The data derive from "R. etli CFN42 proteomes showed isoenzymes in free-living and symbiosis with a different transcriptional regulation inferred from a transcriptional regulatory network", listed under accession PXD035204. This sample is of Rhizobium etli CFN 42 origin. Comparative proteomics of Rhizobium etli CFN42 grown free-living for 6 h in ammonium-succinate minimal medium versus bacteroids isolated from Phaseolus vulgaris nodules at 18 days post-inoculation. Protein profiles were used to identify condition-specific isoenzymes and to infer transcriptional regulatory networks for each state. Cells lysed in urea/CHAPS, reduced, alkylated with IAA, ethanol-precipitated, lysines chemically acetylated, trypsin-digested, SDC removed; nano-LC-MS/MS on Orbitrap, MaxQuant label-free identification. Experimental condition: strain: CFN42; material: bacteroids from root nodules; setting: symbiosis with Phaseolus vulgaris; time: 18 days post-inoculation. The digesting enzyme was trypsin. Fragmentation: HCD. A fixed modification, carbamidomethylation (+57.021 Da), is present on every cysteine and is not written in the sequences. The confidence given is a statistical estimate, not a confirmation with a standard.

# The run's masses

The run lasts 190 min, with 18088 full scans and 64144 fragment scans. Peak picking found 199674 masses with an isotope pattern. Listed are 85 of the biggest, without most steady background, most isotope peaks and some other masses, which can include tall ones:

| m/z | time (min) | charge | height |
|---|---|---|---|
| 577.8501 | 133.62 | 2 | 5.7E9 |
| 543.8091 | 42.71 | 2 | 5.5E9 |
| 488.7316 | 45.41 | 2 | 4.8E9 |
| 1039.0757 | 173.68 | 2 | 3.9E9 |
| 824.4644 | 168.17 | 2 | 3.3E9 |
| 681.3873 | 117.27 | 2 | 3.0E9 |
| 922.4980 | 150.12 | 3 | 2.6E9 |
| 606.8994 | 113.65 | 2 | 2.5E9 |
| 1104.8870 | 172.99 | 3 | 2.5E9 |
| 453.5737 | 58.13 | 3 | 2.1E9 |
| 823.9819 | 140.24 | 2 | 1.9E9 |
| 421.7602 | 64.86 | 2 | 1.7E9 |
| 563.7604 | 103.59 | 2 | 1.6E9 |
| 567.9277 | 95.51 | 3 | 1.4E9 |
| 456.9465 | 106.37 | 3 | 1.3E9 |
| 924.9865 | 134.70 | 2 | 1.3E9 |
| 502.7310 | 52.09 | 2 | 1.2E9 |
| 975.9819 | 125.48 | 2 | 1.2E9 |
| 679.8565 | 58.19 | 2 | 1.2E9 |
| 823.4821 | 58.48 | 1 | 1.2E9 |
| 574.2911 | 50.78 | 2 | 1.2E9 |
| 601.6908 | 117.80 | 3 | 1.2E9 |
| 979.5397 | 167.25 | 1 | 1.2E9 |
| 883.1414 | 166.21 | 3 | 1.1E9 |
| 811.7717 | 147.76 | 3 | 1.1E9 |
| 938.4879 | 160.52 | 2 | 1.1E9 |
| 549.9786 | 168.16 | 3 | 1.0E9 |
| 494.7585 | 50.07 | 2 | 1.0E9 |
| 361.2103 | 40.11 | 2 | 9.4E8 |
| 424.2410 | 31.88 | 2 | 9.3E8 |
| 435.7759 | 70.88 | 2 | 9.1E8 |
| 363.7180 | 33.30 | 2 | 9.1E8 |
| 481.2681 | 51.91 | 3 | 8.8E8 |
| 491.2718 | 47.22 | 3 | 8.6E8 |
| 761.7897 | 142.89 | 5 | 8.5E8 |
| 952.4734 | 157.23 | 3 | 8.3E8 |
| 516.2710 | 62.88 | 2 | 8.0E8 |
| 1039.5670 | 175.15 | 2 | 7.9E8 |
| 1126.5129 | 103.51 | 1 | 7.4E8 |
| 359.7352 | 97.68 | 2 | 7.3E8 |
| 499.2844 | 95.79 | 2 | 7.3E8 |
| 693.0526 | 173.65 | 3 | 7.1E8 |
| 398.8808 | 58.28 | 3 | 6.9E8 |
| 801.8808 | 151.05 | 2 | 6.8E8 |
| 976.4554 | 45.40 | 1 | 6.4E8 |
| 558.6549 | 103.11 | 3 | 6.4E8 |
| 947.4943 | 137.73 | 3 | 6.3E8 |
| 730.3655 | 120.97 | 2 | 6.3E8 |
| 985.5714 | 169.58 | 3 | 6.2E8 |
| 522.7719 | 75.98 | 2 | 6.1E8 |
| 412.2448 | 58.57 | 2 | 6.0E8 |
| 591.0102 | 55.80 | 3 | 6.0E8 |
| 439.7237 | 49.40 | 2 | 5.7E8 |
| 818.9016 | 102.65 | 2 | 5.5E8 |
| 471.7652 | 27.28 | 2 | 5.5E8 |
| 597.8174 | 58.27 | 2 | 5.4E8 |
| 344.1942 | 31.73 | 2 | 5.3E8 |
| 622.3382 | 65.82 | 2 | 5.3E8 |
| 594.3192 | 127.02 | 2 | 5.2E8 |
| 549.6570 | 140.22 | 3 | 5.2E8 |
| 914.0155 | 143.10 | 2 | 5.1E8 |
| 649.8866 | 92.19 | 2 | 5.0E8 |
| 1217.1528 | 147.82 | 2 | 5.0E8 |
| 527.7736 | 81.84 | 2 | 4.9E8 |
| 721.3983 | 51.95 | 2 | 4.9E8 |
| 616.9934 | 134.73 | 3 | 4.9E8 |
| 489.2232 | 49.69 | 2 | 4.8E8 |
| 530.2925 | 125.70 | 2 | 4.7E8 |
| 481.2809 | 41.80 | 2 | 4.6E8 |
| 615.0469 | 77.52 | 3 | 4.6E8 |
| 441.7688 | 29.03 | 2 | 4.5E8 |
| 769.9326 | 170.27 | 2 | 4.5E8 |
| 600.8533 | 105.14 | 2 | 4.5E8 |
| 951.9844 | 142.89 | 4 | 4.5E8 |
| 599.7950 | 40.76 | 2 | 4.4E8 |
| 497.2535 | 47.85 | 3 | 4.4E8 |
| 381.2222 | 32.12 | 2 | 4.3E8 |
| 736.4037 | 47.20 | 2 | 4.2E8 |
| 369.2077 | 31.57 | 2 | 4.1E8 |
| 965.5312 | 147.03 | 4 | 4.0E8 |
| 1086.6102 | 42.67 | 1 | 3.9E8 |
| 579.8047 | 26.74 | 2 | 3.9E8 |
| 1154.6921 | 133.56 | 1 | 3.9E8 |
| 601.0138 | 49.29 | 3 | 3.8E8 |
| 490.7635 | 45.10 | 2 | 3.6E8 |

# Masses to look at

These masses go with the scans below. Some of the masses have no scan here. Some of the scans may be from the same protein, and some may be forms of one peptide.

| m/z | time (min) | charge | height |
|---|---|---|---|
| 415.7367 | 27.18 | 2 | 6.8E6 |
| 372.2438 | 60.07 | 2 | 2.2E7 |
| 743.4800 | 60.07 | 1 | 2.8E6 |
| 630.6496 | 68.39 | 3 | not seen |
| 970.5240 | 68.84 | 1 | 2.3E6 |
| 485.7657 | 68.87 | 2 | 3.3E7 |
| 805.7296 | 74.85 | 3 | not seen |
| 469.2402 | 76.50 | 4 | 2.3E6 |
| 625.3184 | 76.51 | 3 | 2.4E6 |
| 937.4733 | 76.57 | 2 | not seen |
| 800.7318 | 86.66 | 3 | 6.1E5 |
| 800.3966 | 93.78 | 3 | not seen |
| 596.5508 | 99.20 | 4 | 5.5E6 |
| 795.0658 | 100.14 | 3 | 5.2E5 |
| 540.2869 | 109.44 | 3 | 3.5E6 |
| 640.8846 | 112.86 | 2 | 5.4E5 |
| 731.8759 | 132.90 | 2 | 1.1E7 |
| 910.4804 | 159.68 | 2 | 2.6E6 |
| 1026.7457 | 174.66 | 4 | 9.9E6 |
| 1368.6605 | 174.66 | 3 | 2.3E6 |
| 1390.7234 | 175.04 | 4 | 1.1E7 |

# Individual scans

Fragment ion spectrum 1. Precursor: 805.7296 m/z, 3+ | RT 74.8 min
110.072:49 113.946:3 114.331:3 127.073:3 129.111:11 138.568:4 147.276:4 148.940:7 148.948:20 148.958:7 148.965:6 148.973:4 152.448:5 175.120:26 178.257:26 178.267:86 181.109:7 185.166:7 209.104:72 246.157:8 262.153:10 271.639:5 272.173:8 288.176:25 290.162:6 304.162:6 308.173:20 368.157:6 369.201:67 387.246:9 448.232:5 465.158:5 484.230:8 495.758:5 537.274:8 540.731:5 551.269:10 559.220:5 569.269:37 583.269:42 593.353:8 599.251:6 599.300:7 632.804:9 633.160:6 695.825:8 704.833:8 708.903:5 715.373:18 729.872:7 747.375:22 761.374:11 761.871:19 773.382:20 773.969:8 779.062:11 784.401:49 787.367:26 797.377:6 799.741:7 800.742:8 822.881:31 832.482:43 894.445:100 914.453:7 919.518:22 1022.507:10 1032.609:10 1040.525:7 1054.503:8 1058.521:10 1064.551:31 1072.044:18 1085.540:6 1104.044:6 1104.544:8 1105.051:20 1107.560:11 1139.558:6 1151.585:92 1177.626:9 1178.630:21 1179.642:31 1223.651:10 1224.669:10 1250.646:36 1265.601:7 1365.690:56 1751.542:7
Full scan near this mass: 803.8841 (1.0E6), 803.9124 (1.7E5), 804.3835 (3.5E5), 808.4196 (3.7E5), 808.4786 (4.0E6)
Likeliest peptide: HAVAM(+15.99)M(+15.99)LQNHVSGLPVVDDHGR
Assignment confidence: 0.99
Source protein: Hypothetical conserved protein (RHE_PF00490, Q2JYF6)
Labelled peaks:
| m/z | ion |
|---|---|
| 110.072 | imm. H |
| 175.120 | y1+ |
| 181.109 | a2+ |
| 209.104 | b2+ |
| 290.162 | b3-H2O+ |
| 308.173 | b3+ |
| 369.201 | y3+ |
| 484.230 | y4+ |
| 495.758 | y9-NH3++ |
| 583.269 | b10++ |
| 599.251 | y5+ |
| 632.804 | b11++ |
| 695.825 | b13-H2O++ |
| 704.833 | b13++ |
| 761.374 | b14++ |
| 761.871 | b14++ isotope |
| 784.401 | prec-CH4SO+++ |
| 894.445 | y8+ |
| 1022.507 | y19-CH4SO++ |
| 1054.503 | y19++ |
| 1064.551 | y10+ |
| 1072.044 | y20-CH4SO++ |
| 1104.044 | y20++ |
| 1104.544 | y20++ isotope |
| 1105.051 | y20++ 2nd isotope |
| 1107.560 | y21-CH4SO++ |
| 1139.558 | y21++ |
| 1151.585 | y11+ |
| 1250.646 | y12+ |

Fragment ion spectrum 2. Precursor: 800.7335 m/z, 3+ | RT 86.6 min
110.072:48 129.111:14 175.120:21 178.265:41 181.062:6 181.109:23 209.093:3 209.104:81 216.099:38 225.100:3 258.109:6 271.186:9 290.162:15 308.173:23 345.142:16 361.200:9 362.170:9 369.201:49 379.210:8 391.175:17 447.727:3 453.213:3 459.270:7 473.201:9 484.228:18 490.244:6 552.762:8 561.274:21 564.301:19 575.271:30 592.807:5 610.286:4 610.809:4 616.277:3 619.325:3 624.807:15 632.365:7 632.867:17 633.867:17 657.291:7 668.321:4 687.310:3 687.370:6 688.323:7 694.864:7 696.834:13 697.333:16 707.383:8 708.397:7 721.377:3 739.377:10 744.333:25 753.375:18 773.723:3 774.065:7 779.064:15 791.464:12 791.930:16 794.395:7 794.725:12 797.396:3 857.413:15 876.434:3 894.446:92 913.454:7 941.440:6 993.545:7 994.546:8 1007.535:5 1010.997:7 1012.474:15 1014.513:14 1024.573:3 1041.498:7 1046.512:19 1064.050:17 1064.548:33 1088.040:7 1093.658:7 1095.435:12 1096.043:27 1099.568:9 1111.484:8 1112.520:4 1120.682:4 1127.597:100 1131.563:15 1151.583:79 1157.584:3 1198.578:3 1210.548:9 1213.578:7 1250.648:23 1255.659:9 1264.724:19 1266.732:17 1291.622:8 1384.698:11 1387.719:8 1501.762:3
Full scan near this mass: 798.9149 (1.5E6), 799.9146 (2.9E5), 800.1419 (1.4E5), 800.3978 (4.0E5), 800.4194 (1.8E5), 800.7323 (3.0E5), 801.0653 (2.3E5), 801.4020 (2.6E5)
Likeliest peptide: HAVAMM(+15.99)LQNHVSGLPVVDDHGR picked at isotope +1
Assignment confidence: 0.65
Next best: HAVAM(+15.99)MLQNHVSGLPVVDDHGR picked at isotope +1 [0.30]
Localization is not certain.
Source protein: Hypothetical conserved protein (RHE_PF00490, Q2JYF6)
Labelled peaks (first sequence):
| m/z | ion |
|---|---|
| 110.072 | imm. H |
| 175.120 | y1+ |
| 181.109 | a2+ |
| 209.104 | b2+ |
| 290.162 | b3-H2O+ |
| 308.173 | b3+ |
| 361.200 | b4-H2O+ |
| 369.201 | y3+ |
| 379.210 | b4+ |
| 447.727 | y8++ |
| 484.228 | y4+ |
| 575.271 | b10++ |
| 624.807 | b11++ |
| 657.291 | b6+ |
| 668.321 | b12++ |
| 688.323 | b13-NH3++ |
| 696.834 | b13++ |
| 697.333 | b13++ isotope |
| 753.375 | b14++ |
| 779.064 | prec-CH4SO+++ |
| 794.395 | prec-H2O+++ |
| 794.725 | prec-NH3+++ |
| 797.396 | y7+ |
| 876.434 | y8-H2O+ |
| 894.446 | y8+ |
| 1007.535 | y9+ |
| 1010.997 | y18++ |
| 1012.474 | b9+ |
| 1014.513 | y19-CH4SO++ |
| 1046.512 | y19++ |
| 1064.050 | y20-CH4SO++ |
| 1064.548 | y10+ |
| 1096.043 | y20++ |
| 1099.568 | y21-CH4SO++ |
| 1131.563 | y21++ |
| 1151.583 | y11+ |
| 1250.648 | y12+ |
| 1387.719 | y13+ |
| 1501.762 | y14+ |

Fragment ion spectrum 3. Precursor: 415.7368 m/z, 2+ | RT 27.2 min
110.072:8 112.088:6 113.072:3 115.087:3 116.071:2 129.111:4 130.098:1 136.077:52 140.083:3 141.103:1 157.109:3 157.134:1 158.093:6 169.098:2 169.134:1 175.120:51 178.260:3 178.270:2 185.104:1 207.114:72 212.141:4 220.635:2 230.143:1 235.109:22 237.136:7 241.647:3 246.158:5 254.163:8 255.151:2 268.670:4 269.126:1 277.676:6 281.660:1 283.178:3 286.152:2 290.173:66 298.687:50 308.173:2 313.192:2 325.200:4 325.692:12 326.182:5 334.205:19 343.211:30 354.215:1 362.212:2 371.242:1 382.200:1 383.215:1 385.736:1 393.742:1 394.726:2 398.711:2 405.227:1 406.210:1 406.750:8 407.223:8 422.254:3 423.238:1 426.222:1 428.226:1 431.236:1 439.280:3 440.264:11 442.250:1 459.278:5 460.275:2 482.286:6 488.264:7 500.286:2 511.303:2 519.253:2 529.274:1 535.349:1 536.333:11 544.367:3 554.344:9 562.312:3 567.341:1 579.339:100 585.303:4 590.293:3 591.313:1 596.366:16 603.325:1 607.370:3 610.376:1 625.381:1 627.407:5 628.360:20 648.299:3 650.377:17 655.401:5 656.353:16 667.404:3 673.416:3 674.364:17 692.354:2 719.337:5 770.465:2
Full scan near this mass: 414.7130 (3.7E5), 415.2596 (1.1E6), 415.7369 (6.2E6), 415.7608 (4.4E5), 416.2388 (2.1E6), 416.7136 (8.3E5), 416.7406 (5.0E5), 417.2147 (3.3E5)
Likeliest peptide: YAPRPAR
Assignment confidence: 0.98
Source protein: Hypothetical conserved protein (RHE_PF00490, Q2JYF6)
Labelled peaks:
| m/z | ion |
|---|---|
| 112.088 | imm. R-NH3 |
| 136.077 | imm. Y |
| 141.103 | int(AP-CO) |
| 157.109 | y1-H2O+ |
| 158.093 | y1-NH3+ |
| 169.098 | int(AP) |
| 175.120 | y1+ |
| 207.114 | a2+ |
| 235.109 | b2+ |
| 241.647 | y4-NH3++ |
| 246.158 | y2+ |
| 254.163 | int(PR) |
| 290.173 | y5-NH3++ |
| 298.687 | y5++ |
| 325.200 | y3-H2O+ |
| 325.692 | y6-NH3++ |
| 326.182 | y3-NH3+ |
| 334.205 | y6++ |
| 343.211 | y3+ |
| 407.223 | prec-NH3++ |
| 422.254 | int(APRP) |
| 482.286 | y4-NH3+ |
| 488.264 | b4+ |
| 579.339 | y5-NH3+ |
| 596.366 | y5+ |
| 628.360 | a6+ |
| 650.377 | y6-NH3+ |
| 656.353 | b6+ |
| 667.404 | y6+ |

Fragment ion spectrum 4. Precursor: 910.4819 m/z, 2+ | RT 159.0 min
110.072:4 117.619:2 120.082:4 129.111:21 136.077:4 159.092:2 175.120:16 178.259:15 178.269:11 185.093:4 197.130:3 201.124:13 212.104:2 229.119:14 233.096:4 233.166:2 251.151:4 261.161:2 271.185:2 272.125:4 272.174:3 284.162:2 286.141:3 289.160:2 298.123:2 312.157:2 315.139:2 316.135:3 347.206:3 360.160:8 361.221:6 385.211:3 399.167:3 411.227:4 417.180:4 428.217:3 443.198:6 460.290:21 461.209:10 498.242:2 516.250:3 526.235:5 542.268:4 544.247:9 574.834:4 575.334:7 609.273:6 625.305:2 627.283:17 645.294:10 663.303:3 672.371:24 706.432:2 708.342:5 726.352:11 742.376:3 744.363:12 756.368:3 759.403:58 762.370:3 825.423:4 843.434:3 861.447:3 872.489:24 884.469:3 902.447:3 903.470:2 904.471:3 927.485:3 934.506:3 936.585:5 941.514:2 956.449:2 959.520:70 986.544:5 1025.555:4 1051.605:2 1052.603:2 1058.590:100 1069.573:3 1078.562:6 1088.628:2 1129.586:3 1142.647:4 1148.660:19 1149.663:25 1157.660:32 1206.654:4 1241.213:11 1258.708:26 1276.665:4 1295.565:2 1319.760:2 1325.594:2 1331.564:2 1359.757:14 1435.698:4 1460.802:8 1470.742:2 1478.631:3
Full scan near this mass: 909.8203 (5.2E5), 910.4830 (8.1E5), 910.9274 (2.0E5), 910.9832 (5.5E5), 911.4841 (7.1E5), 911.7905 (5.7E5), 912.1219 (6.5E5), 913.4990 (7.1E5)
Likeliest peptide: DIMTTTVVSISPDVSVR
Assignment confidence: 0.99
Source protein: Hypothetical conserved protein (RHE_PF00490, Q2JYF6)
Labelled peaks:
| m/z | ion |
|---|---|
| 175.120 | y1+ |
| 185.093 | int(SP) |
| 201.124 | a2+ |
| 229.119 | b2+ |
| 233.096 | int(MT) |
| 312.157 | int(PDV) |
| 360.160 | b3+ |
| 361.221 | y3+ |
| 385.211 | int(SISP) |
| 443.198 | b4-H2O+ |
| 460.290 | y4+ |
| 461.209 | b4+ |
| 544.247 | b5-H2O+ |
| 645.294 | b6-H2O+ |
| 663.303 | b6+ |
| 672.371 | y6+ |
| 742.376 | y7-NH3+ |
| 744.363 | b7-H2O+ |
| 759.403 | y7+ |
| 762.370 | b7+ |
| 843.434 | b8-H2O+ |
| 861.447 | b8+ |
| 872.489 | y8+ |
| 941.514 | y9-H2O+ |
| 959.520 | y9+ |
| 1058.590 | y10+ |
| 1157.660 | y11+ |
| 1258.708 | y12+ |
| 1359.757 | y13+ |
| 1460.802 | y14+ |

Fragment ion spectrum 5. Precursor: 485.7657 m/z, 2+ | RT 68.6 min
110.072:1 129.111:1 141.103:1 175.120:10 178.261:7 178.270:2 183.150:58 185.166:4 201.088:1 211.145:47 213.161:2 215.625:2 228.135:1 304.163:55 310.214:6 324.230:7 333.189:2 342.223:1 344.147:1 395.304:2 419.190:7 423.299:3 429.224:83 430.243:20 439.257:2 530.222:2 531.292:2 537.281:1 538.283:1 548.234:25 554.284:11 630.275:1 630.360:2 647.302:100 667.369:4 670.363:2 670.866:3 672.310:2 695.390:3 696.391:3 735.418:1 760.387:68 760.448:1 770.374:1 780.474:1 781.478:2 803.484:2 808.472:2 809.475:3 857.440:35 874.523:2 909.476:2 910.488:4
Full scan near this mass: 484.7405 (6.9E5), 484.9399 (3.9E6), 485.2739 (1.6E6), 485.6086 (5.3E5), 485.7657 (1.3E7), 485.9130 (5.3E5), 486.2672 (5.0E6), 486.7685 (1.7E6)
Likeliest peptide: LPIVEDER
Assignment confidence: 0.99
Source protein: Hypothetical conserved protein (RHE_PF00490, Q2JYF6)
Labelled peaks:
| m/z | ion |
|---|---|
| 175.120 | y1+ |
| 183.150 | a2+ |
| 185.166 | int(IV-CO) |
| 211.145 | b2+ |
| 213.161 | int(IV) |
| 304.163 | y2+ |
| 310.214 | int(PIV) |
| 324.230 | b3+ |
| 344.147 | int(VED) |
| 395.304 | a4+ |
| 419.190 | y3+ |
| 423.299 | b4+ |
| 429.224 | y7++ |
| 439.257 | int(PIVE) |
| 530.222 | y4-H2O+ |
| 548.234 | y4+ |
| 554.284 | int(PIVED) |
| 630.275 | y5-NH3+ |
| 647.302 | y5+ |
| 667.369 | b6+ |
| 760.387 | y6+ |
| 857.440 | y7+ |
Probable second peptide in the scan: INDRPVLVDPGTR/3 at m/z 484.61, with b2+ 228.135, y3+ 333.189, y4+ 430.243, b6+ 695.390, b7+ 808.472

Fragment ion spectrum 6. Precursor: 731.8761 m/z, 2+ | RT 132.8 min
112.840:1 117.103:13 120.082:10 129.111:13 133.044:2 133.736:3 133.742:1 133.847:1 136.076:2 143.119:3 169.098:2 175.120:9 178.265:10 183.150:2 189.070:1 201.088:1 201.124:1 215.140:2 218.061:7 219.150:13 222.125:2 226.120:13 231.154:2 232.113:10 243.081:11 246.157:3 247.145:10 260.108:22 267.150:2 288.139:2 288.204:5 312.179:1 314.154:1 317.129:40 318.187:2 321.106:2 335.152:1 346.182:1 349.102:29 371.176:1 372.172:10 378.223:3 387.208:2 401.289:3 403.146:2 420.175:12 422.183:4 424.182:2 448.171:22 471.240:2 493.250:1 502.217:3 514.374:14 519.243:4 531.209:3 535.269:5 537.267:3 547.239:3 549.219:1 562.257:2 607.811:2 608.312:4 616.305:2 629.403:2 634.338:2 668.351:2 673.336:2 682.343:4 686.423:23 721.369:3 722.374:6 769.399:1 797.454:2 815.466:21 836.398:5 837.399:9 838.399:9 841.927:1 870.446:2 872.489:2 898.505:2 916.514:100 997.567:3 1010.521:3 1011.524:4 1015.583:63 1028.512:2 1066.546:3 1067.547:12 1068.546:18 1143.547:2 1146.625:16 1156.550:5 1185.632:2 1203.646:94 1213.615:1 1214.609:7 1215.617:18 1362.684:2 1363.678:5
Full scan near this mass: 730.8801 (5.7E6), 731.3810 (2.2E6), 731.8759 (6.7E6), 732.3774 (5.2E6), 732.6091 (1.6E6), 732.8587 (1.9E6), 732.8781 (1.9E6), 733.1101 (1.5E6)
Likeliest peptide: VCGMVTEGDLLLR
Assignment confidence: 0.99
Source protein: Hypothetical conserved protein (RHE_PF00490, Q2JYF6)
Labelled peaks:
| m/z | ion |
|---|---|
| 133.044 | imm. C(cam) |
| 175.120 | y1+ |
| 189.070 | int(GM) |
| 201.124 | int(VT) |
| 218.061 | int(CG) |
| 232.113 | a2+ |
| 260.108 | b2+ |
| 288.139 | int(GMV) |
| 288.204 | y2+ |
| 317.129 | b3+ |
| 349.102 | int(CGM) |
| 401.289 | y3+ |
| 403.146 | int(TEGD) |
| 420.175 | a4+ |
| 448.171 | b4+ |
| 514.374 | y4+ |
| 519.243 | a5+ |
| 547.239 | b5+ |
| 629.403 | y5+ |
| 673.336 | y12-H2O++ |
| 682.343 | y12++ |
| 686.423 | y6+ |
| 797.454 | y7-H2O+ |
| 815.466 | y7+ |
| 898.505 | y8-H2O+ |
| 916.514 | y8+ |
| 997.567 | y9-H2O+ |
| 1015.583 | y9+ |
| 1146.625 | y10+ |
| 1185.632 | y11-H2O+ |
| 1203.646 | y11+ |
| 1363.678 | y12+ |

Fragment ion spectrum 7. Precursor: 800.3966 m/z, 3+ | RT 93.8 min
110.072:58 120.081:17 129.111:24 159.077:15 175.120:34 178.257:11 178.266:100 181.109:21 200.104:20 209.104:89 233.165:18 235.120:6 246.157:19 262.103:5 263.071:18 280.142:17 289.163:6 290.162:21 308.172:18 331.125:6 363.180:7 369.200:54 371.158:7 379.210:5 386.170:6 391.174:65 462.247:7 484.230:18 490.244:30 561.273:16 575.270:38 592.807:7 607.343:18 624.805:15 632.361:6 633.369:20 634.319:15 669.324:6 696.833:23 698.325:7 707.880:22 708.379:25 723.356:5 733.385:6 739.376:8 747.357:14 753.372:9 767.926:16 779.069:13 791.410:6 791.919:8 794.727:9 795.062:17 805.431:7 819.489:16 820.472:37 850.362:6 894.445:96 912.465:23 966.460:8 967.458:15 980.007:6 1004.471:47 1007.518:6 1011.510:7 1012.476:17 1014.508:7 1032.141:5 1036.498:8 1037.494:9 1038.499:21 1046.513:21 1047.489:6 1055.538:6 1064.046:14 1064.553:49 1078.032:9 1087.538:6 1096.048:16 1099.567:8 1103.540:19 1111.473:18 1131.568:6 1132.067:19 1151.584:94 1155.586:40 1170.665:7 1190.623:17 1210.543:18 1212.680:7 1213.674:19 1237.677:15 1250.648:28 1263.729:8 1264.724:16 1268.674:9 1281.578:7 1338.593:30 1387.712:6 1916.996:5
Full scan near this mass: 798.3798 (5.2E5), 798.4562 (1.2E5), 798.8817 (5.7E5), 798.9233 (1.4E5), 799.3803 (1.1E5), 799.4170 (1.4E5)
Relative to scan 1, the neutral mass is about 16.00 Da lighter. The peaks in common include that scan's b3+, y1+, y3+, y4+, y8+, y10+, y11+ and y12+. Moved by the same mass, divided by the ion's charge: scan 1's b10++ to 575.270, b11++ to 624.805, b13++ to 696.833, b14++ to 753.372, y19++ to 1046.513.
Likeliest peptide: HAVAMM(+15.99)LQNHVSGLPVVDDHGR
Assignment confidence: 0.65
Next best: HAVAM(+15.99)MLQNHVSGLPVVDDHGR [0.35]
Localization is not certain.
Source protein: Hypothetical conserved protein (RHE_PF00490, Q2JYF6)
Labelled peaks (first sequence):
| m/z | ion |
|---|---|
| 110.072 | imm. H |
| 175.120 | y1+ |
| 181.109 | a2+ |
| 209.104 | b2+ |
| 290.162 | b3-H2O+ |
| 308.172 | b3+ |
| 369.200 | y3+ |
| 379.210 | b4+ |
| 484.230 | y4+ |
| 575.270 | b10++ |
| 624.805 | b11++ |
| 696.833 | b13++ |
| 698.325 | y6+ |
| 753.372 | b14++ |
| 779.069 | prec-CH4SO+++ |
| 794.727 | prec-NH3+++ |
| 795.062 | prec-NH3+++ isotope |
| 894.445 | y8+ |
| 1012.476 | b9+ |
| 1014.508 | y19-CH4SO++ |
| 1046.513 | y19++ |
| 1064.046 | y20-CH4SO++ |
| 1064.553 | y10+ |
| 1087.538 | y20-NH3++ |
| 1096.048 | y20++ |
| 1099.567 | y21-CH4SO++ |
| 1131.568 | y21++ |
| 1151.584 | y11+ |
| 1250.648 | y12+ |
| 1387.712 | y13+ |

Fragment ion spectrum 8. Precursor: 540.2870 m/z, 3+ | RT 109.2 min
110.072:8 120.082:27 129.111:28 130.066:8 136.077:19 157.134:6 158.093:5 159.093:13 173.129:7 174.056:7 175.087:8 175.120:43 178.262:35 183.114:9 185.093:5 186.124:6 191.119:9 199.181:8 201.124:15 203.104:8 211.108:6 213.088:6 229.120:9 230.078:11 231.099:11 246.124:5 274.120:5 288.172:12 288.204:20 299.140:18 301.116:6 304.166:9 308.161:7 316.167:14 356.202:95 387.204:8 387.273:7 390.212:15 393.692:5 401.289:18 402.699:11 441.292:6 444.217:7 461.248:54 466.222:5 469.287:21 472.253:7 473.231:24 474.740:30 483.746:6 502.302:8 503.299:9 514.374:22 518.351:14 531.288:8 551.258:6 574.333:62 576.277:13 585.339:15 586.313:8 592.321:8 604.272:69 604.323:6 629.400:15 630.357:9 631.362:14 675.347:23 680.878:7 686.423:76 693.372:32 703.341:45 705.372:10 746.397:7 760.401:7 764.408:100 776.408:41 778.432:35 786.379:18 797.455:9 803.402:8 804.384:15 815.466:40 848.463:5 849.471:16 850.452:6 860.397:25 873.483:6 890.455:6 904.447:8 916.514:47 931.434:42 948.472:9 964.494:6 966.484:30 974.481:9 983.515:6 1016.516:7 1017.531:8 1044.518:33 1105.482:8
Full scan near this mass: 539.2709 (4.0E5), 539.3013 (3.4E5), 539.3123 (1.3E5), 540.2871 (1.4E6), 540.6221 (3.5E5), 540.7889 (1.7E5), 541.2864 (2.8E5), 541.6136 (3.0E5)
Against scan 6, this peptide measures about 156.10 Da heavier. The peaks in common include scan 6's y1+, y2+, y3+, y4+, y5+, y6+, y7+ and y8+. Shifted by that mass: scan 6's b3+ to 473.231 (b4+ here), b4+ to 604.272 (b5+ here), b5+ to 703.341 (b6+ here).
Likeliest peptide: RVCGMVTEGDLLLR
Assignment confidence: 0.99
Source protein: Hypothetical conserved protein (RHE_PF00490, Q2JYF6)
Labelled peaks:
| m/z | ion |
|---|---|
| 158.093 | y1-NH3+ |
| 175.120 | y1+ |
| 288.204 | y2+ |
| 393.692 | b7-H2O++ |
| 401.289 | y3+ |
| 402.699 | b7++ |
| 473.231 | b4+ |
| 514.374 | y4+ |
| 576.277 | a5+ |
| 604.272 | b5+ |
| 629.400 | y5+ |
| 675.347 | a6+ |
| 686.423 | y6+ |
| 703.341 | b6+ |
| 786.379 | b7-H2O+ |
| 797.455 | y7-H2O+ |
| 804.384 | b7+ |
| 815.466 | y7+ |
| 916.514 | y8+ |
| 1105.482 | b10+ |

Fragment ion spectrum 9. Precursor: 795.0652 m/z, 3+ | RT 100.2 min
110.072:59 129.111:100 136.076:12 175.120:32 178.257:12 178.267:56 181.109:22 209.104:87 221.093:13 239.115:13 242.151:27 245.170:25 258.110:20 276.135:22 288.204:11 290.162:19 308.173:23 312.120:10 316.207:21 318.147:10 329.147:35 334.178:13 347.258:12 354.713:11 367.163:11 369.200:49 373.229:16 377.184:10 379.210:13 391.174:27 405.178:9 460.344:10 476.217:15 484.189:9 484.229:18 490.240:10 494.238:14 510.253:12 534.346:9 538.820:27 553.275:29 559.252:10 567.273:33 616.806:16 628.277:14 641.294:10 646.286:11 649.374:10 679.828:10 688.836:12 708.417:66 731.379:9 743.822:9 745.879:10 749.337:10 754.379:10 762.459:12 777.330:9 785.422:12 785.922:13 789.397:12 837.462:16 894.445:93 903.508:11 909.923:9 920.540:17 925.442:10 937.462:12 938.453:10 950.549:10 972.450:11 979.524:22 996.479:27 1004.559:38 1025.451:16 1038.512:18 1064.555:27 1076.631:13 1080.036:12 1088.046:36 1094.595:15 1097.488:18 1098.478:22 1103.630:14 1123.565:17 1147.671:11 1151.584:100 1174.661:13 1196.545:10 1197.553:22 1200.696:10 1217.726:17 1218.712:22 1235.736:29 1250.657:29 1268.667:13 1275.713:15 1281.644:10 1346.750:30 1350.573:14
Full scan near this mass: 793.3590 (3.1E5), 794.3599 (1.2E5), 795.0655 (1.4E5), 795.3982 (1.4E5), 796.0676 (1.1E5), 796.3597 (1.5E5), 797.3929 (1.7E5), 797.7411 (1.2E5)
Relative to scan 1, this peptide measures about 31.99 Da lighter. Shared peaks include scan 1's b3+, y1+, y3+, y4+, y8+, y10+, y11+ and y12+. Moved by the same mass, divided by the ion's charge: scan 1's b10++ to 567.273, b11++ to 616.806, b13++ to 688.836, y19++ to 1038.512, y20++ to 1088.046.
Likeliest peptide: HAVAMMLQNHVSGLPVVDDHGR
Assignment confidence: 0.99
Source protein: Hypothetical conserved protein (RHE_PF00490, Q2JYF6)
Labelled peaks:
| m/z | ion |
|---|---|
| 110.072 | imm. H |
| 175.120 | y1+ |
| 181.109 | a2+ |
| 209.104 | b2+ |
| 242.151 | int(AVA) |
| 290.162 | b3-H2O+ |
| 308.173 | b3+ |
| 369.200 | y3+ |
| 379.210 | b4+ |
| 484.229 | y4+ |
| 510.253 | b5+ |
| 567.273 | b10++ |
| 616.806 | b11++ |
| 641.294 | b6+ |
| 679.828 | b13-H2O++ |
| 688.836 | b13++ |
| 754.379 | b7+ |
| 789.397 | prec-NH3+++ |
| 894.445 | y8+ |
| 996.479 | b9+ |
| 1038.512 | y19++ |
| 1064.555 | y10+ |
| 1088.046 | y20++ |
| 1123.565 | y21++ |
| 1151.584 | y11+ |
| 1250.657 | y12+ |

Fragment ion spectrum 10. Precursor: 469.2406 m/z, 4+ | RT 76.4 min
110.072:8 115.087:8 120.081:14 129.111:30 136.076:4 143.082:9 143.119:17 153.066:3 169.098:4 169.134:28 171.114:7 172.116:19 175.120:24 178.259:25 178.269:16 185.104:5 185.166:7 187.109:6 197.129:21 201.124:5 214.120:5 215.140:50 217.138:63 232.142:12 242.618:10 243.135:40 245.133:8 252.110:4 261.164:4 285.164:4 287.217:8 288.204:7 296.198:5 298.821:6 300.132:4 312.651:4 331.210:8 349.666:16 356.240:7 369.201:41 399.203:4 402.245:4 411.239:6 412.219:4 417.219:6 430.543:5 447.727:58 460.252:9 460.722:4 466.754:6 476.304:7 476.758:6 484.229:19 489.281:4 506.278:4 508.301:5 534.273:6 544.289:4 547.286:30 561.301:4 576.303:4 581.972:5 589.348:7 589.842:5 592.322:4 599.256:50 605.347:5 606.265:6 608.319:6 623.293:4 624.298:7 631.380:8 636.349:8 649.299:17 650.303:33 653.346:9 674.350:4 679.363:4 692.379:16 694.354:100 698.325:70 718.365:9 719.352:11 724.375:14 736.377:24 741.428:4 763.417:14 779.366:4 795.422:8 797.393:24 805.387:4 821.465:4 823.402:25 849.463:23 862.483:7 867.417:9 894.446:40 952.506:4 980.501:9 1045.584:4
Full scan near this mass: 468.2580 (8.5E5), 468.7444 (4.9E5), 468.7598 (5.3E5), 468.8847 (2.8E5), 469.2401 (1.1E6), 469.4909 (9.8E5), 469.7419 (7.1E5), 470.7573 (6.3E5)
Relative to scan 9, the neutral mass is about 509.24 Da lighter. The peaks in common include that scan's y1+, y3+, y4+ and y8+. Moved by the same mass, divided by the ion's charge: scan 9's b7+ to 245.133 (b2+ here), b10++ to 312.651 (b5++ here).
Likeliest peptide: MLQNHVSGLPVVDDHGR
Assignment confidence: 0.99
Source protein: Hypothetical conserved protein (RHE_PF00490, Q2JYF6)
Labelled peaks:
| m/z | ion |
|---|---|
| 110.072 | imm. H |
| 143.119 | int(GL-CO) |
| 169.098 | int(VS-H2O) |
| 169.134 | int(PV-CO) |
| 171.114 | int(GL) |
| 175.120 | y1+ |
| 185.104 | y3++ |
| 187.109 | int(VS) |
| 197.129 | int(PV) |
| 217.138 | a2+ |
| 232.142 | y2+ |
| 242.618 | y4++ |
| 245.133 | b2+ |
| 252.110 | int(NH) |
| 296.198 | int(PVV) |
| 298.821 | y8+++ |
| 300.132 | y5++ |
| 312.651 | b5++ |
| 349.666 | y6++ |
| 369.201 | y3+ |
| 399.203 | y7++ |
| 447.727 | y8++ |
| 484.229 | y4+ |
| 599.256 | y5+ |
| 624.298 | b5+ |
| 694.354 | y13++ |
| 698.325 | y6+ |
| 797.393 | y7+ |
| 867.417 | b8+ |
| 894.446 | y8+ |
| 952.506 | a9+ |
| 980.501 | b9+ |

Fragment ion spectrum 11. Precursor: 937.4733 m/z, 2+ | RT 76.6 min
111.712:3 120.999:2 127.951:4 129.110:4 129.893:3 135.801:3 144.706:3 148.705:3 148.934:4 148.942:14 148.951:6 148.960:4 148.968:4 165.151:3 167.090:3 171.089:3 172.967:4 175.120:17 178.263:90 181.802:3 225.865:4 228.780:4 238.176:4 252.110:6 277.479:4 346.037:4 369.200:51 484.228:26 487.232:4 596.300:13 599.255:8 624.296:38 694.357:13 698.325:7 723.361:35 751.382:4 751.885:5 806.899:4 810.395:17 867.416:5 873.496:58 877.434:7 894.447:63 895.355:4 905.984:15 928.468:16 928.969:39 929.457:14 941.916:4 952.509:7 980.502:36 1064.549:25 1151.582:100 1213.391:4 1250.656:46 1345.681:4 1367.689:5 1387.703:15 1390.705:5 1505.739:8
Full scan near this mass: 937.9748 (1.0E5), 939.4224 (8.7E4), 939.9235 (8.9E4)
The same neutral mass as scan 10, at another charge and at about the same time. The peaks in common include that scan's b9+, y1+, y3+, y4+, y5+, y6+, y8+ and y13++.
Likeliest peptide: MLQNHVSGLPVVDDHGR
Assignment confidence: 0.99
Source protein: Hypothetical conserved protein (RHE_PF00490, Q2JYF6)
Labelled peaks:
| m/z | ion |
|---|---|
| 175.120 | y1+ |
| 252.110 | int(NH) |
| 369.200 | y3+ |
| 484.228 | y4+ |
| 487.232 | b4+ |
| 596.300 | a5+ |
| 599.255 | y5+ |
| 624.296 | b5+ |
| 694.357 | y13++ |
| 698.325 | y6+ |
| 723.361 | b6+ |
| 751.382 | y14++ |
| 751.885 | y14++ isotope |
| 806.899 | y15-NH3++ |
| 810.395 | b7+ |
| 867.416 | b8+ |
| 894.447 | y8+ |
| 928.468 | prec-H2O++ |
| 928.969 | prec-NH3++ |
| 952.509 | a9+ |
| 980.502 | b9+ |
| 1064.549 | y10+ |
| 1151.582 | y11+ |
| 1250.656 | y12+ |
| 1387.703 | y13+ |
| 1390.705 | b13+ |
| 1505.739 | b14+ |

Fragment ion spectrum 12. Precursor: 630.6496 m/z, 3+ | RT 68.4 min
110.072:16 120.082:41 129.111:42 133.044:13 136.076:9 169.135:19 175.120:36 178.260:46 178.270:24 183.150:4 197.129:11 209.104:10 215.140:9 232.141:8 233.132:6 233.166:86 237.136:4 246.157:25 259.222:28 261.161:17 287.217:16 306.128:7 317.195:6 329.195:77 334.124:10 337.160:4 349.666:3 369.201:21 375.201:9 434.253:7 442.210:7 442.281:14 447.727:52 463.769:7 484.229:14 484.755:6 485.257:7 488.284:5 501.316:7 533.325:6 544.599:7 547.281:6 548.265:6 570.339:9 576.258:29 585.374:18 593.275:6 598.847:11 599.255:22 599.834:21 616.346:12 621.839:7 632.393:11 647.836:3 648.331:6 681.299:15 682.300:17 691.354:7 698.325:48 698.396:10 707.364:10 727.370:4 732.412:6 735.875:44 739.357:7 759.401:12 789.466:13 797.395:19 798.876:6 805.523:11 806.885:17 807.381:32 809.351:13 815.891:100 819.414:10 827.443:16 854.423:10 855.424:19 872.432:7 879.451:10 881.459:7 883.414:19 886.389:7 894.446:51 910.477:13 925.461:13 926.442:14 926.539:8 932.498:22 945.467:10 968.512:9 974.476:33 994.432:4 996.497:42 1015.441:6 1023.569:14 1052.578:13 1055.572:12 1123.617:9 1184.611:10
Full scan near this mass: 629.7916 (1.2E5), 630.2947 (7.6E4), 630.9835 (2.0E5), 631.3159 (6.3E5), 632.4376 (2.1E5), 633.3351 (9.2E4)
Compared with scan 10, the neutral mass is about 15.99 Da heavier. Recurring here: scan 10's y3+, y4+, y5+, y6+, y6++, y7+, y8+ and y8++. Moved by the same mass: scan 10's b8+ to 883.414, b9+ to 996.497.
Likeliest peptide: M(+15.99)LQNHVSGLPVVDDHGR
Assignment confidence: 0.98
Source protein: Hypothetical conserved protein (RHE_PF00490, Q2JYF6)
Labelled peaks:
| m/z | ion |
|---|---|
| 110.072 | imm. H |
| 175.120 | y1+ |
| 197.129 | b2-CH4SO+ |
| 232.141 | y2+ |
| 233.132 | a2+ |
| 349.666 | y6++ |
| 369.201 | y3+ |
| 442.210 | b8++ |
| 447.727 | y8++ |
| 484.229 | y4+ |
| 547.281 | b10++ |
| 599.255 | y5+ |
| 681.299 | y6-NH3+ |
| 698.325 | y6+ |
| 739.357 | b6+ |
| 797.395 | y7+ |
| 819.414 | b8-CH4SO+ |
| 883.414 | b8+ |
| 894.446 | y8+ |
| 932.498 | b9-CH4SO+ |
| 945.467 | prec++ |
| 996.497 | b9+ |

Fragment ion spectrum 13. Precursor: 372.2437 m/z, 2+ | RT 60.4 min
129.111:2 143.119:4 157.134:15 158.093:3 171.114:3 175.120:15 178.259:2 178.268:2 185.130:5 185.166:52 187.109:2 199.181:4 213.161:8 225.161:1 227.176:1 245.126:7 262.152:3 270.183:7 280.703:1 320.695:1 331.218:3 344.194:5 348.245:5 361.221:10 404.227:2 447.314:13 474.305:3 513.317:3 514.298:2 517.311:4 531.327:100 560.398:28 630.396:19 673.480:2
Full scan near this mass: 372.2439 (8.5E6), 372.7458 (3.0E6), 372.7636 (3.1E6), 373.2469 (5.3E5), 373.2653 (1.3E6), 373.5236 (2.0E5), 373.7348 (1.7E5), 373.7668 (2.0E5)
Likeliest peptide: LVGIVSR
Assignment confidence: 0.99
Source protein: Hypothetical conserved protein (RHE_PF00490, Q2JYF6)
Labelled peaks:
| m/z | ion |
|---|---|
| 143.119 | int(GI-CO) |
| 158.093 | y1-NH3+ |
| 171.114 | int(GI) |
| 175.120 | y1+ |
| 185.166 | a2+ |
| 187.109 | int(VS) |
| 213.161 | b2+ |
| 245.126 | y2-NH3+ |
| 262.152 | y2+ |
| 270.183 | b3+ |
| 344.194 | y3-NH3+ |
| 361.221 | y3+ |
| 474.305 | y4+ |
| 513.317 | y5-H2O+ |
| 514.298 | y5-NH3+ |
| 531.327 | y5+ |
| 630.396 | y6+ |

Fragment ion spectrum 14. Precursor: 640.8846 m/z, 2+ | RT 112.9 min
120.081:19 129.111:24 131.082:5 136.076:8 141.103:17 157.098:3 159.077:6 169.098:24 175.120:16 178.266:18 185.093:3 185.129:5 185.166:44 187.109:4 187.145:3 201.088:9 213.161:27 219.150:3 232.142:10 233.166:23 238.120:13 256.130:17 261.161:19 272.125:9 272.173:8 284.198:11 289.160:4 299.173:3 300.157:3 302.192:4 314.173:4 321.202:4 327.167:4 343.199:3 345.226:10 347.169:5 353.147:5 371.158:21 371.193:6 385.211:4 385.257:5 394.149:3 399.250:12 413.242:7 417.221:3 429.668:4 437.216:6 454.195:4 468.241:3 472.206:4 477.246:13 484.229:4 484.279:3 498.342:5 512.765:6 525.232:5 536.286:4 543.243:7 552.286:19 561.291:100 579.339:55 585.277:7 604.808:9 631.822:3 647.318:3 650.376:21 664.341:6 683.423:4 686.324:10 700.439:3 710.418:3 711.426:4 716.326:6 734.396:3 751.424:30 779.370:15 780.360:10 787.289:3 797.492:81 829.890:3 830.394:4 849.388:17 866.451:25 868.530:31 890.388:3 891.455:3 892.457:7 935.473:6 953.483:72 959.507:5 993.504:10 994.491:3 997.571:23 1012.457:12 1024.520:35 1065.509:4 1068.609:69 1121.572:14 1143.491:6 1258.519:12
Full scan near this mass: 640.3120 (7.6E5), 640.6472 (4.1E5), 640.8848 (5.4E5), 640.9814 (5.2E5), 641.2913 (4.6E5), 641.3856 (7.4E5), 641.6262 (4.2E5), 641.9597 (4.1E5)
Likeliest peptide: VIAEAPTTILPR
Assignment confidence: 0.99
Source protein: Hypothetical conserved protein (RHE_PF00490, Q2JYF6)
Labelled peaks:
| m/z | ion |
|---|---|
| 175.120 | y1+ |
| 185.166 | a2+ |
| 213.161 | b2+ |
| 272.125 | int(AEA) |
| 272.173 | y2+ |
| 284.198 | b3+ |
| 300.157 | int(PTT) |
| 314.173 | int(IAE) |
| 371.193 | int(APTT) |
| 385.211 | int(IAEA) |
| 385.257 | y3+ |
| 399.250 | y7++ |
| 413.242 | b4+ |
| 484.279 | b5+ |
| 498.342 | y4+ |
| 700.439 | y6+ |
| 797.492 | y7+ |
| 868.530 | y8+ |
| 997.571 | y9+ |
| 1068.609 | y10+ |
Probable second peptide in the scan: DMHQQM(+15.99)AATLDQVFDR/3 at m/z 641.29, with y3+ 437.216, y4+ 536.286, y5+ 664.341, y6+ 779.370, b6+ 787.289, y7+ 892.457, y8+ 993.504, b10+ 1143.491, b11+ 1258.519

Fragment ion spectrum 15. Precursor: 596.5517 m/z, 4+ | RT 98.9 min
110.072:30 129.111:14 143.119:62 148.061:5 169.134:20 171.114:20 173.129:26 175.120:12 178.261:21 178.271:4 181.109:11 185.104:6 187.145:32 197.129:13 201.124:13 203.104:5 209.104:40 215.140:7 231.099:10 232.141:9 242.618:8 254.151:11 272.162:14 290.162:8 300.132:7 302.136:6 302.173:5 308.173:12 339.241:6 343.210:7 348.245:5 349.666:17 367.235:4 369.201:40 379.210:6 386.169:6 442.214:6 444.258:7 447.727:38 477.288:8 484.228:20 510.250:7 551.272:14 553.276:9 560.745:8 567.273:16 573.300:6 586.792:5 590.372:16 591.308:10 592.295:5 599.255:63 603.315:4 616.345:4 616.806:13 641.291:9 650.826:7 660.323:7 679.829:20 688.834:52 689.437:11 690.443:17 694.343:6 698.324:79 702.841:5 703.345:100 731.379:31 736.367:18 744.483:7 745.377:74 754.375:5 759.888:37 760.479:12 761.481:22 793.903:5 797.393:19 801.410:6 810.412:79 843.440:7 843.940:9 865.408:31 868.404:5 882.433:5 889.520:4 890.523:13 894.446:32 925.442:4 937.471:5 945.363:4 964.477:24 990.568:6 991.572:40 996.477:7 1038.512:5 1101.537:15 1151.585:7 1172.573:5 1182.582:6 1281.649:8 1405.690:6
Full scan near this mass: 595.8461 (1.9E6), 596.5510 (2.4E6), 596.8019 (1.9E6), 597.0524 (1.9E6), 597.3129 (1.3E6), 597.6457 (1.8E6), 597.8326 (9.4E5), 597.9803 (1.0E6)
The same neutral mass as scan 9, at another charge. Recurring here: that scan's b11++, b13++, y1+, y3+, y4+, y8+, y11+ and y19++.
Likeliest peptide: HAVAMMLQNHVSGLPVVDDHGR
Assignment confidence: 0.99
Source protein: Hypothetical conserved protein (RHE_PF00490, Q2JYF6)
Labelled peaks:
| m/z | ion |
|---|---|
| 110.072 | imm. H |
| 143.119 | int(AV-CO) |
| 169.134 | int(PV-CO) |
| 171.114 | int(AV) |
| 175.120 | y1+ |
| 181.109 | a2+ |
| 185.104 | y3++ |
| 197.129 | int(PV) |
| 209.104 | b2+ |
| 232.141 | y2+ |
| 242.618 | y4++ |
| 290.162 | b3-H2O+ |
| 300.132 | y5++ |
| 308.173 | b3+ |
| 349.666 | y6++ |
| 367.235 | int(GLPV) |
| 369.201 | y3+ |
| 379.210 | b4+ |
| 447.727 | y8++ |
| 484.228 | y4+ |
| 510.250 | b5+ |
| 567.273 | b10++ |
| 592.295 | prec-NH3++++ |
| 599.255 | y5+ |
| 616.806 | b11++ |
| 641.291 | b6+ |
| 660.323 | b12++ |
| 679.829 | b13-H2O++ |
| 688.834 | b13++ |
| 698.324 | y6+ |
| 736.367 | b7-H2O+ |
| 745.377 | b14++ |
| 754.375 | b7+ |
| 793.903 | b15++ |
| 797.393 | y7+ |
| 843.440 | b16++ |
| 843.940 | b16++ isotope |
| 865.408 | b8-NH3+ |
| 882.433 | b8+ |
| 894.446 | y8+ |
| 937.471 | y17++ |
| 996.477 | b9+ |
| 1038.512 | y19++ |
| 1151.585 | y11+ |

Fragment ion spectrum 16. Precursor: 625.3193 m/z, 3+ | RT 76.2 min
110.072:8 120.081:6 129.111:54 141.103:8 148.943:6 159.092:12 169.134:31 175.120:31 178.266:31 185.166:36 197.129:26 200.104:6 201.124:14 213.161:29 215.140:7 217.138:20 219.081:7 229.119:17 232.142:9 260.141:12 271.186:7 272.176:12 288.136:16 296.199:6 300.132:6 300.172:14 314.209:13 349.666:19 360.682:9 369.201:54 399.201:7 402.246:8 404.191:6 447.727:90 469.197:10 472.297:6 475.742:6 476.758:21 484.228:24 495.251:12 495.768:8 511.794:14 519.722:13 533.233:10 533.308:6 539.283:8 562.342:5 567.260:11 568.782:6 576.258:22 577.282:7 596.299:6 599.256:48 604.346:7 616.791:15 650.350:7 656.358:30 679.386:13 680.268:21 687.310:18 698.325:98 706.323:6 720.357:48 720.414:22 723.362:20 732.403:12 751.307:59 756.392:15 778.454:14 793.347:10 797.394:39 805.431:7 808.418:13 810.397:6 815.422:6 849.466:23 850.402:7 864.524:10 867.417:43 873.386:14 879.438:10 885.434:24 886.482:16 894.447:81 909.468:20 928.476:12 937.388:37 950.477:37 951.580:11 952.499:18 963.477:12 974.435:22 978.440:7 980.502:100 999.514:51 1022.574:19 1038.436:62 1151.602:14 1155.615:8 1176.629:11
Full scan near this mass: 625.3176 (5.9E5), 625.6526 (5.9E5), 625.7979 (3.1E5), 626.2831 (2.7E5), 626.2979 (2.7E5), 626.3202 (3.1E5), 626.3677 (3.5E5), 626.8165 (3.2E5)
The same neutral mass as scan 10, in a different charge state and at about the same time. Recurring here: scan 10's y5+, y5++, y6+, y6++, y7+, y7++, y8+ and y8++.
Likeliest peptide: MLQNHVSGLPVVDDHGR
Assignment confidence: 0.99
Source protein: Hypothetical conserved protein (RHE_PF00490, Q2JYF6)
Labelled peaks:
| m/z | ion |
|---|---|
| 110.072 | imm. H |
| 175.120 | y1+ |
| 217.138 | a2+ |
| 232.142 | y2+ |
| 296.199 | int(PVV) |
| 300.132 | y5++ |
| 349.666 | y6++ |
| 369.201 | y3+ |
| 399.201 | y7++ |
| 447.727 | y8++ |
| 484.228 | y4+ |
| 539.283 | b10++ |
| 599.256 | y5+ |
| 698.325 | y6+ |
| 723.362 | b6+ |
| 797.394 | y7+ |
| 810.397 | b7+ |
| 867.417 | b8+ |
| 894.447 | y8+ |
| 963.477 | b9-NH3+ |
| 980.502 | b9+ |
| 1176.629 | b11+ |

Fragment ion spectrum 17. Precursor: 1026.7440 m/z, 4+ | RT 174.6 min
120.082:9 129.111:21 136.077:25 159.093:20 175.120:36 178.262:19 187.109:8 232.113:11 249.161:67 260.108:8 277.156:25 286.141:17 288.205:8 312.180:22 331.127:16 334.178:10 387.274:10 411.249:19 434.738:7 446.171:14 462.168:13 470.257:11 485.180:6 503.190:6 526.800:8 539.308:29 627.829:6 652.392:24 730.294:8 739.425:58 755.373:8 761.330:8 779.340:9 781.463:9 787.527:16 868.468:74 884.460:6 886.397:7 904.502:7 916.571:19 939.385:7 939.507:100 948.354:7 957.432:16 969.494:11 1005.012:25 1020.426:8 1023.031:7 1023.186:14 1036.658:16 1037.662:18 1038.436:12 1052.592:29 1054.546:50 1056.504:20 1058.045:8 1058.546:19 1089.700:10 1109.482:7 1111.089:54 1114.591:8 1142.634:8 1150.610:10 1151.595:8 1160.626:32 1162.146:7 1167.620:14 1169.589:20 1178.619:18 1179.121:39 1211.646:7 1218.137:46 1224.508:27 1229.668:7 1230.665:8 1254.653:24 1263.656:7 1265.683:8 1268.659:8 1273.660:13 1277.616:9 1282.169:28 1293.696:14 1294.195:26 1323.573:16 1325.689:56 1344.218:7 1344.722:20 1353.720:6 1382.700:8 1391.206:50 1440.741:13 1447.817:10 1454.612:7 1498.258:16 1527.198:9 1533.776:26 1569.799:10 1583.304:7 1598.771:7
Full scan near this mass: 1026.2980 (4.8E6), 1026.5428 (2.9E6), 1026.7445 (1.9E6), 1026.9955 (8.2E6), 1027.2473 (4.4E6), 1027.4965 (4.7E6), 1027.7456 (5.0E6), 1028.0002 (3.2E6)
Likeliest peptide: YIGSN(+0.98)GWCVADVMSQDVIVARPDSEVSDIAESLQVHR
Assignment confidence: 0.95
Source protein: Hypothetical conserved protein (RHE_PF00490, Q2JYF6)
Labelled peaks:
| m/z | ion |
|---|---|
| 136.077 | imm. Y |
| 159.093 | imm. W |
| 175.120 | y1+ |
| 187.109 | int(VS) |
| 232.113 | int(CV-CO) |
| 249.161 | a2+ |
| 260.108 | int(CV) |
| 277.156 | b2+ |
| 286.141 | int(VAD) |
| 312.180 | y2+ |
| 331.127 | int(SQD) |
| 334.178 | b3+ |
| 411.249 | y3+ |
| 434.738 | y7++ |
| 446.171 | int(SN(+0.98)GW) |
| 462.168 | int(MSQD) |
| 470.257 | y8++ |
| 526.800 | y9++ |
| 539.308 | y4+ |
| 627.829 | y11++ |
| 652.392 | y5+ |
| 739.425 | y6+ |
| 761.330 | b7-H2O+ |
| 779.340 | b7+ |
| 868.468 | y7+ |
| 939.507 | y8+ |
| 969.494 | y17++ |
| 1005.012 | y18++ |
| 1020.426 | b9-H2O+ |
| 1038.436 | b9+ |
| 1052.592 | y9+ |
| 1054.546 | y19++ |
| 1109.482 | b10+ |
| 1111.089 | y20++ |
| 1160.626 | y21++ |
| 1167.620 | y10+ |
| 1218.137 | y22++ |
| 1224.508 | b11+ |
| 1254.653 | y11+ |
| 1273.660 | y23-NH3++ |
| 1282.169 | y23++ |
| 1323.573 | b12+ |
| 1325.689 | y24++ |
| 1353.720 | y12+ |
| 1382.700 | y25-NH3++ |
| 1391.206 | y25++ |
| 1440.741 | y26++ |
| 1454.612 | b13+ |
| 1498.258 | y27++ |
| 1533.776 | y28++ |
| 1569.799 | y14+ |
| 1583.304 | y29++ |

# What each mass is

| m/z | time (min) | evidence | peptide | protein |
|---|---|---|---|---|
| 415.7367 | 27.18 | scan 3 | YAPRPAR | Hypothetical conserved protein (Q2JYF6) |
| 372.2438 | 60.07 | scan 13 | LVGIVSR | Hypothetical conserved protein (Q2JYF6) |
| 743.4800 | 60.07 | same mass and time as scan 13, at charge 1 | LVGIVSR | Hypothetical conserved protein (Q2JYF6) |
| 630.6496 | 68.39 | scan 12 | M(+15.99)LQNHVSGLPVVDDHGR | Hypothetical conserved protein (Q2JYF6) |
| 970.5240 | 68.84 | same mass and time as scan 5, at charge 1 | LPIVEDER | Hypothetical conserved protein (Q2JYF6) |
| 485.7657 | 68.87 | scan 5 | LPIVEDER | Hypothetical conserved protein (Q2JYF6) |
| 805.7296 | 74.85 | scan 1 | HAVAM(+15.99)M(+15.99)LQNHVSGLPVVDDHGR | Hypothetical conserved protein (Q2JYF6) |
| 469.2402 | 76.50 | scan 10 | MLQNHVSGLPVVDDHGR | Hypothetical conserved protein (Q2JYF6) |
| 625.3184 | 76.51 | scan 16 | MLQNHVSGLPVVDDHGR | Hypothetical conserved protein (Q2JYF6) |
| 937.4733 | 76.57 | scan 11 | MLQNHVSGLPVVDDHGR | Hypothetical conserved protein (Q2JYF6) |
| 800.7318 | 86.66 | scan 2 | HAVAMM(+15.99)LQNHVSGLPVVDDHGR picked at isotope +1 (site uncertain) | Hypothetical conserved protein (Q2JYF6) |
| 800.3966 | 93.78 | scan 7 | HAVAMM(+15.99)LQNHVSGLPVVDDHGR (site uncertain) | Hypothetical conserved protein (Q2JYF6) |
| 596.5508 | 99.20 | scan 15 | HAVAMMLQNHVSGLPVVDDHGR | Hypothetical conserved protein (Q2JYF6) |
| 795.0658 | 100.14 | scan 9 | HAVAMMLQNHVSGLPVVDDHGR | Hypothetical conserved protein (Q2JYF6) |
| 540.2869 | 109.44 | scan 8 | RVCGMVTEGDLLLR | Hypothetical conserved protein (Q2JYF6) |
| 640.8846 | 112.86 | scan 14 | VIAEAPTTILPR | Hypothetical conserved protein (Q2JYF6) |
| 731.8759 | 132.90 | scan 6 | VCGMVTEGDLLLR | Hypothetical conserved protein (Q2JYF6) |
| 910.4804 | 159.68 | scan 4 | DIMTTTVVSISPDVSVR | Hypothetical conserved protein (Q2JYF6) |
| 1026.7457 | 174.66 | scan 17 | YIGSN(+0.98)GWCVADVMSQDVIVARPDSEVSDIAESLQVHR | Hypothetical conserved protein (Q2JYF6) |
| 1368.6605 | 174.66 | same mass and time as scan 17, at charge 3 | YIGSN(+0.98)GWCVADVMSQDVIVARPDSEVSDIAESLQVHR | Hypothetical conserved protein (Q2JYF6) |
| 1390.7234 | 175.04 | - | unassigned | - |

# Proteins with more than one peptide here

- Scans 1, 2, 3, 4, 5, 6, 7, 8, 9, 10, 11, 12, 13, 14, 15, 16 and 17: 10 peptides of Hypothetical conserved protein (RHE_PF00490, Q2JYF6). These scans cover residues 5-56, 61-67, 80-116, 120-134 and 140-151 of its 225 residues.